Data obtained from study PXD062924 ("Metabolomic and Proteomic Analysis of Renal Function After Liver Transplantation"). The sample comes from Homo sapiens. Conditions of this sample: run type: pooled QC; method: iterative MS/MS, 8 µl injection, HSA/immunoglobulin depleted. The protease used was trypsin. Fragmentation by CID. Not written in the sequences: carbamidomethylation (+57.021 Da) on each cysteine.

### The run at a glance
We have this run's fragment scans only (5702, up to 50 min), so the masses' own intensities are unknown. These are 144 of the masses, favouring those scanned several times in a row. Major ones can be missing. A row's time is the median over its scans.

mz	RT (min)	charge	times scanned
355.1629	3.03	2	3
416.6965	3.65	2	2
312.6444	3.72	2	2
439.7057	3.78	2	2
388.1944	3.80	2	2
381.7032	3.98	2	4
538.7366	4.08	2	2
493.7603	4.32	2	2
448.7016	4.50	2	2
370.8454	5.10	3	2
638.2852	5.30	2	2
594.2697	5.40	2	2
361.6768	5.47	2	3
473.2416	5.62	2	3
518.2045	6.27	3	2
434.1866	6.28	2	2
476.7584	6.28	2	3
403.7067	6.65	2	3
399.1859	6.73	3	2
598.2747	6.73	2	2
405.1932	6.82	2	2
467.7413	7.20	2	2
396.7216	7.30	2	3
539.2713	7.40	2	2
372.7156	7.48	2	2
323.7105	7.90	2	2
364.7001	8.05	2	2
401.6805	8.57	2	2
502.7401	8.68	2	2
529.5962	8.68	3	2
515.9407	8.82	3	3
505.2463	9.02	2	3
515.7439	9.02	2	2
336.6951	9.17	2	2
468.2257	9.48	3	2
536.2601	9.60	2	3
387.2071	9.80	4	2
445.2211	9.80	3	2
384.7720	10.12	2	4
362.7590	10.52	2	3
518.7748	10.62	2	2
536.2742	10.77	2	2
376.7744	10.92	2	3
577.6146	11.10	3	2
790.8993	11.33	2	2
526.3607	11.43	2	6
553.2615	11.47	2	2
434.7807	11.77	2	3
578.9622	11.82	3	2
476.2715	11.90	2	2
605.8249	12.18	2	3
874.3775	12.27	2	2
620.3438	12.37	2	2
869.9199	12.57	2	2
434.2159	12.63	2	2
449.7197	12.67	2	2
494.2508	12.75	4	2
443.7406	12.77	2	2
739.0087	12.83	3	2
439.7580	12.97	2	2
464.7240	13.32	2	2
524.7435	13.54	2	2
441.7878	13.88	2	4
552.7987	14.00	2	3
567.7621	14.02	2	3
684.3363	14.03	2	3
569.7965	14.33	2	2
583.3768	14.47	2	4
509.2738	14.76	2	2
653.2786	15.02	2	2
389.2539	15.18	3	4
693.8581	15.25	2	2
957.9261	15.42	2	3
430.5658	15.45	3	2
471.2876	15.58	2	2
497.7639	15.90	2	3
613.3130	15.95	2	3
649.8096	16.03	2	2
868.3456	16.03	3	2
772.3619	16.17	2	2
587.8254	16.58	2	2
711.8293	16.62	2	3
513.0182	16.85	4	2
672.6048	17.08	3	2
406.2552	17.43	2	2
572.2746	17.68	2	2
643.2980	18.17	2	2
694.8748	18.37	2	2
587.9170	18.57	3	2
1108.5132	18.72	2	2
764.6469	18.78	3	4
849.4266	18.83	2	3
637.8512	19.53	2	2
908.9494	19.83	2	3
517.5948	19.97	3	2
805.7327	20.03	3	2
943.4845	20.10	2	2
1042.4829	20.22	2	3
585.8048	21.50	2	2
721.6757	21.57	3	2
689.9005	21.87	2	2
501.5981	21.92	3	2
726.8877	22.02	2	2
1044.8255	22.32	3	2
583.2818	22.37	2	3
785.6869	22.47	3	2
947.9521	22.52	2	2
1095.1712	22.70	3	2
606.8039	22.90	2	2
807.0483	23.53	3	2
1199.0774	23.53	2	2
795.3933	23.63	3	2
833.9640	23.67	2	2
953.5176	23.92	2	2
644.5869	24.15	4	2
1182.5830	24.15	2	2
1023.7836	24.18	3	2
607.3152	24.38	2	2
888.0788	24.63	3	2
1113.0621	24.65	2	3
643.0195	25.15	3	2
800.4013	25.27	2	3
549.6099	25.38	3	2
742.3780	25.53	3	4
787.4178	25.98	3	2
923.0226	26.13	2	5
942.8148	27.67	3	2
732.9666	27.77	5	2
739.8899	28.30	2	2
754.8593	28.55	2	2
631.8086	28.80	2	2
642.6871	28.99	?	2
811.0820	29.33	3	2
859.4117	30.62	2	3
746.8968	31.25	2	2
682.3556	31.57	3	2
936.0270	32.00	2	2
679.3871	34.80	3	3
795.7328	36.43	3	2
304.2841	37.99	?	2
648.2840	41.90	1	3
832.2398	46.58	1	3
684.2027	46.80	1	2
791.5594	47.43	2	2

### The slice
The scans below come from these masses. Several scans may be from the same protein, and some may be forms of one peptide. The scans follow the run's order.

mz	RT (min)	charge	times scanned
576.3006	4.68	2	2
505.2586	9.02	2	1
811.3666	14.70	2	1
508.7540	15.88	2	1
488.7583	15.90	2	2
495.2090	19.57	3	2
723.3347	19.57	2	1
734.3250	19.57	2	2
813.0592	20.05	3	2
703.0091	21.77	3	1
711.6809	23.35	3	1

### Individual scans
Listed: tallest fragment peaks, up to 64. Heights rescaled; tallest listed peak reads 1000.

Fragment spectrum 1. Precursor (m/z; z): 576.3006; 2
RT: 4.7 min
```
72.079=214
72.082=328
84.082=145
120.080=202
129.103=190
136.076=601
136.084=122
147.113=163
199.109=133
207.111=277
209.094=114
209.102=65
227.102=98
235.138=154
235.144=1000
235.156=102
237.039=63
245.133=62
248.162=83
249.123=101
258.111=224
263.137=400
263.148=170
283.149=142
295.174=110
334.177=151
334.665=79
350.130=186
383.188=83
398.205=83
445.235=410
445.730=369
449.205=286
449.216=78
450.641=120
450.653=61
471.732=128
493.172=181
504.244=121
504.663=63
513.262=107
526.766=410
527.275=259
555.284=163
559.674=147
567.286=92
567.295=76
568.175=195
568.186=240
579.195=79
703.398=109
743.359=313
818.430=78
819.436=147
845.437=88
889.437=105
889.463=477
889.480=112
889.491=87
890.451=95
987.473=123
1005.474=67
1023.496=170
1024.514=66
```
Best hit: VYADKPETTK [99%]
Fragment ions: Imm-V 72.082; Imm-K-NH3 84.082; y1-H2O+ 129.103; Imm-Y 136.076; y1+ 147.113; int PE-CO 199.109; int PE-H2O 209.094; int PE 227.102; a2+ 235.144; y2+ 248.162; b2+ 263.137; b3+ 334.177; y8++ 445.235; b4+ 449.205; y9++ 526.766; p-H2O++ 567.295; y6+ 703.398; y7+ 818.430; y8+ 889.463; b9-H2O+ 987.473

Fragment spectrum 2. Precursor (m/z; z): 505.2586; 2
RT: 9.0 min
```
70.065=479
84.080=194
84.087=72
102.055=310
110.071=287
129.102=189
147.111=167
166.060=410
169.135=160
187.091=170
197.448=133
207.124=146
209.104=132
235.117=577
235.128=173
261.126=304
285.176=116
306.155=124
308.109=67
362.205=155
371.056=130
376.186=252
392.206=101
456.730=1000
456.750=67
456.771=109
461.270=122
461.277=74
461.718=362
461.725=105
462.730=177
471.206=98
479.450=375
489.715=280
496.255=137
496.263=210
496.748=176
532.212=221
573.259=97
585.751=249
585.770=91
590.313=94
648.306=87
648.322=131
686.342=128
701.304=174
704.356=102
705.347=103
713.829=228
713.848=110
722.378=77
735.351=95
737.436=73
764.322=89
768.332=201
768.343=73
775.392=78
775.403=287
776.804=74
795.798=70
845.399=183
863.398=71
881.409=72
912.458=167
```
Best hit: PHANEVSQK [99%]
Fragment ions: Imm-P 70.065; Imm-K-NH3 84.080; Imm-E 102.055; Imm-H 110.071; y1-H2O+ 129.102; y1+ 147.111; a2+ 207.124; b2+ 235.117; b3+ 306.155; y3+ 362.205; y8++ 456.730; y4+ 461.270; p-H2O++ 496.255; p-NH3++ 496.748; b5-NH3+ 532.212; y5+ 590.313; b6+ 648.306; y6-H2O+ 686.342; y6+ 704.356; b7+ 735.351; y7+ 775.392; b8-H2O+ 845.399; b8+ 863.398; y8+ 912.458

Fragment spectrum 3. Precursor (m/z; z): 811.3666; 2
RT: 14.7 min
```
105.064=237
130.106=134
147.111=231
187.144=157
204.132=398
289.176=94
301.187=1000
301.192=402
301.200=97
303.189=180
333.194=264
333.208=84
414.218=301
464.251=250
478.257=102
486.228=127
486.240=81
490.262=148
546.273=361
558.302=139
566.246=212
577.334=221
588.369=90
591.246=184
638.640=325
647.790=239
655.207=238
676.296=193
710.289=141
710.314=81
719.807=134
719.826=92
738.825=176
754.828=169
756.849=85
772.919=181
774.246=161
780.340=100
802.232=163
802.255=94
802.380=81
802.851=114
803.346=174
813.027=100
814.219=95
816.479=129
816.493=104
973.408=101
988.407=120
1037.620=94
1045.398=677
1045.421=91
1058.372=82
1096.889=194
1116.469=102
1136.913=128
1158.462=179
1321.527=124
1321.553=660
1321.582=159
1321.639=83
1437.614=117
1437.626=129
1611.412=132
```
Best hit: IASFSQNCDIYPGK plus a sodium ion in place of a proton (+21.982 Da), site not determined [90%]
Fragment ions: y1+ 147.111; y2+ 204.132; y3+ 301.187; y4+ 464.251; y5+ 577.334; y12-H2O++ 710.314; y13++ 754.828; p-NH3++ 802.851; p-NH3++ 13C 803.346; y8+ 988.407; b9+ 1045.398; y9+ 1116.469; b11+ 1321.553; y12+ 1437.614

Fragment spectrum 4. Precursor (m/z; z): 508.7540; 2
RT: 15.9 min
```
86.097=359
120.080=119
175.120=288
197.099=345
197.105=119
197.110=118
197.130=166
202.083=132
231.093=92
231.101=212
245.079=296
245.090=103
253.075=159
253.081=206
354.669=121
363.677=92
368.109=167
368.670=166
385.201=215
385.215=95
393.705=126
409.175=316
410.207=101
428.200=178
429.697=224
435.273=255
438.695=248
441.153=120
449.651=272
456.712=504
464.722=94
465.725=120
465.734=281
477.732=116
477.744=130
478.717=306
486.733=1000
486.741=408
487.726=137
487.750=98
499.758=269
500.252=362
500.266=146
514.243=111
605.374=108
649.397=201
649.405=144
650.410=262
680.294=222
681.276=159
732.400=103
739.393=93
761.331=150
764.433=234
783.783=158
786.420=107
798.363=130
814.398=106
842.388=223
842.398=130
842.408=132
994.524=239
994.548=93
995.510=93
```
Best hit: TEDTIFLR, carrying a sodium ion in place of a proton (+21.982 Da) at an undetermined site [90%]
Fragment ions: Imm-L/I 86.097; Imm-F 120.080; y1+ 175.120; b2+ 253.081; b3+ 368.109; y3+ 435.273; y5+ 649.405; y6+ 764.433; a7+ 814.398; b7+ 842.388

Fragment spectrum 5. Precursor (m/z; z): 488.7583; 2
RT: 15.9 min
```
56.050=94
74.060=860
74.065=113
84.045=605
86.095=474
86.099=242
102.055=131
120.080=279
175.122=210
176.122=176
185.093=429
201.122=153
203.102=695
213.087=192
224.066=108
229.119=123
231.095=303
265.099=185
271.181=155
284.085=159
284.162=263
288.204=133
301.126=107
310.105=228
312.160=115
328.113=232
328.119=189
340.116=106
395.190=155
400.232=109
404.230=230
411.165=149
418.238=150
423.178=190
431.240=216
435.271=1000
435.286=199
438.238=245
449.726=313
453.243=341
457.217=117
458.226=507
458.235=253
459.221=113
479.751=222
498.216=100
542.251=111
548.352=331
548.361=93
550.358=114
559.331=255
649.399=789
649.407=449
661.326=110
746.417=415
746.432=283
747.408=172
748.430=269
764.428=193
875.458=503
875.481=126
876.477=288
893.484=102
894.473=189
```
Best hit: TE[Dehydrated]DTIFLR [35%]; T[Dehydrated]EDTIFLR [30%]; TED[Dehydrated]TIFLR [25%]
Same sequence; the site is what is uncertain.
Fragment ions, taking the likeliest candidate: a1+ 74.060; Imm-L/I 86.095; Imm-F 120.080; y1+ 175.122; a2+ 185.093; b2+ 213.087; y2-NH3+ 271.181; y2+ 288.204; b3-H2O+ 310.105; b3+ 328.113; y3-NH3+ 418.238; y3+ 435.271; y7++ 438.238; p-H2O++ 479.751; b5+ 542.251; y4+ 548.352; y5+ 649.407; y6-H2O+ 746.417; y6-NH3+ 747.408; y6+ 764.428; y7+ 875.458

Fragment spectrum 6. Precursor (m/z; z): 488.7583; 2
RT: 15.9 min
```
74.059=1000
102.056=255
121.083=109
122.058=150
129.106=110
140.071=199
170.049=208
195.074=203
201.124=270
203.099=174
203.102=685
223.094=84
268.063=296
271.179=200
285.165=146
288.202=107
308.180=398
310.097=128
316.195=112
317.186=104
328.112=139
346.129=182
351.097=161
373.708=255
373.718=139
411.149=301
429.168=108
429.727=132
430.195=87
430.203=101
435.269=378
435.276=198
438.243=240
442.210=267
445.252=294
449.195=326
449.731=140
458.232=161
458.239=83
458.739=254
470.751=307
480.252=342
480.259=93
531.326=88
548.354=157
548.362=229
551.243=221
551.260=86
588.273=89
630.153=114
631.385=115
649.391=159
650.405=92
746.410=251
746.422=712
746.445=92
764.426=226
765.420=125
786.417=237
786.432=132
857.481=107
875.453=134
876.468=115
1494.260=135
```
Best hit: TE[Dehydrated]DTIFLR [40%]; TED[Dehydrated]TIFLR [20%]; TEDT[Dehydrated]IFLR [15%]; T[Dehydrated]EDTIFLR [15%]
Same sequence; the site is what is uncertain.
Fragment ions, taking the likeliest candidate: a1+ 74.059; b2-H2O+ 195.074; y2-NH3+ 271.179; y2+ 288.202; y5-H2O++ 316.195; b3+ 328.112; b4-H2O+ 411.149; y3+ 435.269; y4-NH3+ 531.326; y4+ 548.354; y5-H2O+ 631.385; y6-H2O+ 746.422; y6+ 764.426; y7+ 875.453

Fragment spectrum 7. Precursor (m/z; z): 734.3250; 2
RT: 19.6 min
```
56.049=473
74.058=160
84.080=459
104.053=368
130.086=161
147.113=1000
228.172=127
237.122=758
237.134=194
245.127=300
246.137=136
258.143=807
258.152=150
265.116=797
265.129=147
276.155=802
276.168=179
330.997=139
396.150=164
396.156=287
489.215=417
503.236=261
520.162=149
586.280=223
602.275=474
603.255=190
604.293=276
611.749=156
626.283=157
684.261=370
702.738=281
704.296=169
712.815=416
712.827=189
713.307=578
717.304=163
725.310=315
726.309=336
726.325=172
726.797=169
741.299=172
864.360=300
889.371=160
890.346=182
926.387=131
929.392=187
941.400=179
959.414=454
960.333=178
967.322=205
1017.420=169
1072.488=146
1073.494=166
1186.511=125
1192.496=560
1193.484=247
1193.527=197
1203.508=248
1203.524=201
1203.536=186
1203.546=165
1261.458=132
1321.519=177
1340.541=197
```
Best hit: TYMLAFDVNDEK and a sodium ion in place of a proton (+21.982 Da), position not fixed by the fragments [90%]
Fragment ions: Imm-K-NH3 84.080; Imm-M 104.053; y1-NH3+ 130.086; y1+ 147.113; a2+ 237.122; y2-H2O+ 258.143; b2+ 265.116; y2+ 276.155; b3+ 396.156; y5-H2O+ 586.280; y10++ 602.275; y5+ 604.293; p-H2O++ 725.310; y6+ 741.299; b7+ 864.360; y8-H2O+ 941.400; y8+ 959.414; y9+ 1072.488; y9+ 13C 1073.494; y10-NH3+ 1186.511; b10+ 1192.496; y10+ 1203.536; b11+ 1321.519

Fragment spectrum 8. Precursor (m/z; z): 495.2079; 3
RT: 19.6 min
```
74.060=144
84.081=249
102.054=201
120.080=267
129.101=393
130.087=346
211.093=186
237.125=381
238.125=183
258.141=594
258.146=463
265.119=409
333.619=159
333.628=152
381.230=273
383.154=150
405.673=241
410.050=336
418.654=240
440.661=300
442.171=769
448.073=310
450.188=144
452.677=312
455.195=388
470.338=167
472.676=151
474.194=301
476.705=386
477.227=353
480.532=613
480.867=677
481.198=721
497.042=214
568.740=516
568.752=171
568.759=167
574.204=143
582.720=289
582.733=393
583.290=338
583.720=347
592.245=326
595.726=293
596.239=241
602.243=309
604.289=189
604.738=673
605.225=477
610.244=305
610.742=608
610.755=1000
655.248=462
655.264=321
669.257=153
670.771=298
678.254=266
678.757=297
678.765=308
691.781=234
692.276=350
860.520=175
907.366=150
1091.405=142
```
Best hit: TYMLAFDVNDEK plus a calcium ion in place of two protons (+37.947 Da), site not determined [40%]; something unlisted [60%]
Fragment ions: y1++ 74.060; Imm-K-NH3 84.081; Imm-E 102.054; Imm-F 120.080; y1-H2O+ 129.101; y1-NH3+ 130.087; a2+ 237.125; y2-H2O+ 258.146; b2+ 265.119; y7++ 452.677; y5+ 604.289; y10++ 610.244; y11++ 691.781

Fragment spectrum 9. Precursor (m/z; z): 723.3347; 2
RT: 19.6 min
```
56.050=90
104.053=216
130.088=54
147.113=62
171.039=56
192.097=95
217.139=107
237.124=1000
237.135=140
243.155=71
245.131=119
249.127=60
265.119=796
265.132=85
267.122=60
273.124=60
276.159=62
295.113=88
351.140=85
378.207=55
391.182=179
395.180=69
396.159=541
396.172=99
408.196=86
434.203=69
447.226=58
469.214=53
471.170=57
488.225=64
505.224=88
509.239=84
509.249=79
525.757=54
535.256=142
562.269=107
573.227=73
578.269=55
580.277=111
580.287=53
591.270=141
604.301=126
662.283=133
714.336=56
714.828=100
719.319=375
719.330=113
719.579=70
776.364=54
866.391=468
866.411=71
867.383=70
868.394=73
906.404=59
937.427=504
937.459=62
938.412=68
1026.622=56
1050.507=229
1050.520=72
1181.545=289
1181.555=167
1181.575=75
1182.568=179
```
Relative to scan 7, the neutral mass is about 21.98 Da lighter. The peaks in common include scan 7's b2+, b3+, y1+, y2+ and y5+. Shifted by that mass, divided by the ion's charge: scan 7's y6+ to 719.319, y8+ to 937.427, y9+ to 1050.507, y10+ to 1181.555, y10++ to 591.270.
Best hit: TYMLAFDVNDEK [99%]
Fragment ions: Imm-M 104.053; y1-NH3+ 130.088; y1+ 147.113; int ML-CO 217.139; a2+ 237.124; int ML 245.131; b2+ 265.119; y2+ 276.159; int YM 295.113; y3+ 391.182; b3+ 396.159; int YML 408.196; int LAFD 447.226; y8++ 469.214; y4+ 505.224; b4+ 509.239; y9++ 525.757; b5-H2O+ 562.269; b5+ 580.277; y10++ 591.270; y5+ 604.301; p-H2O++ 714.336; p-NH3++ 714.828; y6+ 719.319; y7+ 866.391; y8+ 937.427; y9+ 1050.507; y10+ 1181.555; y10+ 13C 1182.568

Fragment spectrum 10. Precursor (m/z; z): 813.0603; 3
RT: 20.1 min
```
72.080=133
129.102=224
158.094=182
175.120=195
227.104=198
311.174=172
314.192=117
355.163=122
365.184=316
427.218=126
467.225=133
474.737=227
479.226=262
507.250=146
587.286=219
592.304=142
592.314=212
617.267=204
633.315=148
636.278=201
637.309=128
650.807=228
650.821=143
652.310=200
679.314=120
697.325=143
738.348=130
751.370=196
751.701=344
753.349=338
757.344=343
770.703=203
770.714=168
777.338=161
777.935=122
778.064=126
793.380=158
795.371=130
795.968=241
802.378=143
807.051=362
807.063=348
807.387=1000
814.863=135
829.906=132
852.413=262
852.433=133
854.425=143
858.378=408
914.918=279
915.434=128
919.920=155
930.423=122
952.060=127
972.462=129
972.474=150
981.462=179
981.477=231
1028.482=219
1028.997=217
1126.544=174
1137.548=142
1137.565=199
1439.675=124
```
Best hit: QGPVNLLSDPEQGVEVTGQYER and a sodium ion in place of a proton (+21.982 Da), position not fixed by the fragments [90%]
Fragment ions: Imm-V 72.080; a2+ 158.094; y1+ 175.120; b4-NH3+ 365.184; y3+ 467.225; b5-NH3+ 479.226; b6-NH3+ 592.304; y11++ 633.315; y5+ 652.310; y6+ 753.349; y13++ 757.344; p-H2O+++ 807.051; p-NH3+++ 807.387; y14++ 814.863; y7+ 852.413; y15++ 858.378; y16++ 914.918; y8+ 981.462; y18++ 1028.482; y20++ 1126.544; y10+ 1137.548; b14-NH3+ 1439.675

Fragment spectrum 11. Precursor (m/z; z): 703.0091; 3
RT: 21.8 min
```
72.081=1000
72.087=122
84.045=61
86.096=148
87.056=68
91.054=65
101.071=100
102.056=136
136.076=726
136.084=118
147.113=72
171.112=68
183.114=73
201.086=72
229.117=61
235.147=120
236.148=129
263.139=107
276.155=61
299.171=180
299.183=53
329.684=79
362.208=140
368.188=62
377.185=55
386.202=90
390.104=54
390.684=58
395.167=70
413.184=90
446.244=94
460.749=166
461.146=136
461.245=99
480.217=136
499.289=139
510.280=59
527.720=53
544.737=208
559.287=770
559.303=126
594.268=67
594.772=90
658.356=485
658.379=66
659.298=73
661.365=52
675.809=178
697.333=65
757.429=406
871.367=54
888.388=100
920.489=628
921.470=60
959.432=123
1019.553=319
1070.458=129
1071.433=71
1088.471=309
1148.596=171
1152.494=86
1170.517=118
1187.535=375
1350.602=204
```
Best hit: LGQSLDCNAEVYVVPWEK [99%]
Fragment ions: Imm-V 72.081; Imm-E-H2O 84.045; Imm-L/I 86.096; Imm-N 87.056; Imm-Q 101.071; Imm-E 102.056; Imm-Y 136.076; y1+ 147.113; b2+ 171.112; int AE 201.086; int LD 229.117; int VY 263.139; y2+ 276.155; b3+ 299.171; y5++ 329.684; int VYV 362.208; b4-H2O+ 368.188; b4+ 386.202; int PWE 413.184; y7++ 460.749; int DCNA 461.146; b5+ 499.289; y8++ 510.280; y4+ 559.287; y5+ 658.356; p-NH3+++ 697.333; y6+ 757.429; b8-NH3+ 871.367; b8+ 888.388; y7+ 920.489; b9+ 959.432; y8+ 1019.553; b10-H2O+ 1070.458; b10-NH3+ 1071.433; b10+ 1088.471; y9+ 1148.596; b11-NH3+ 1170.517; b11+ 1187.535; b12+ 1350.602

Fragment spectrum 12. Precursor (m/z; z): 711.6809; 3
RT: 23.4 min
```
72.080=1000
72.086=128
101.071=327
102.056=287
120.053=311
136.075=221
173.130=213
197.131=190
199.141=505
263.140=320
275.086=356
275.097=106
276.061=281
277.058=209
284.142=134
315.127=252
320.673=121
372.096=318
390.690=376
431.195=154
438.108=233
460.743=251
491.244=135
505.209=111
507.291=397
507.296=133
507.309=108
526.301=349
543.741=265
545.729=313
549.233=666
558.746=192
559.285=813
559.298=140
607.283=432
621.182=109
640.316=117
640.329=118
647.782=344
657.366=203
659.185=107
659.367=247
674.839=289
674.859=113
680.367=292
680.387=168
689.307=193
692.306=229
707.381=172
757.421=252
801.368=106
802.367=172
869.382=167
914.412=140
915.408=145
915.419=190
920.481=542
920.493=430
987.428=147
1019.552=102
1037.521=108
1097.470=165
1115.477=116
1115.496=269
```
Best hit: [Delta:H(2)C(2)]-LGQSLDCNAEVYVVPWEK [35%]; something unlisted [65%]
Fragment ions: Imm-V 72.080; Imm-Q 101.071; Imm-E 102.056; Imm-Y 136.075; b2+ 197.131; int NAE 315.127; y5-H2O++ 320.673; y7++ 460.743; b5-H2O+ 507.291; y4+ 559.285; b6+ 640.329; y6+ 757.421; b8+ 914.412; b8+ 13C 915.408; y7+ 920.493; y8+ 1019.552; b10-NH3+ 1097.470

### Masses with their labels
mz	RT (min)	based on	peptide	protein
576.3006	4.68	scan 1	VYADKPETTK	ORM1
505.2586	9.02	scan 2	PHANEVSQK	APOA4
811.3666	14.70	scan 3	IASFSQNCDIYPGK plus a sodium ion in place of a proton (+21.982 Da), site not determined	KNG1
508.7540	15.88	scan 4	TEDTIFLR and a sodium ion in place of a proton (+21.982 Da), position not fixed by the fragments	ORM1 (or a close relative)
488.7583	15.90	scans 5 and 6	TE[Dehydrated]DTIFLR (site uncertain)	ORM1 (or a close relative)
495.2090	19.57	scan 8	TYMLAFDVNDEK with a calcium ion in place of two protons (+37.947 Da) (unlocalised) (only a guess)	ORM1, if the peptide is right
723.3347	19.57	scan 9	TYMLAFDVNDEK	ORM1
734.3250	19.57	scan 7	TYMLAFDVNDEK + a sodium ion in place of a proton (+21.982 Da) (site open)	ORM1
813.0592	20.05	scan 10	QGPVNLLSDPEQGVEVTGQYER plus a sodium ion in place of a proton (+21.982 Da), site not determined	ITIH4
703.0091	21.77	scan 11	LGQSLDCNAEVYVVPWEK	KNG1
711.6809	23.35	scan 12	[Delta:H(2)C(2)]-LGQSLDCNAEVYVVPWEK (only a guess)	KNG1, if the peptide is right

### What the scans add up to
- Scans 1, 4, 5, 6, 7 and 9: 3 peptides of Alpha-1-acid glycoprotein 1 (ORM1, P02763). These scans cover residues 74-81, 127-138 and 144-153 of its 201 residues. 1 of the peptides could also come from a close relative. Scan 8 may belong here too.
- Scans 3 and 11: 2 peptides of Kininogen-1 (KNG1, P01042). These scans cover residues 241-254 and 345-362 of its 644 residues. Scan 12 may belong here too.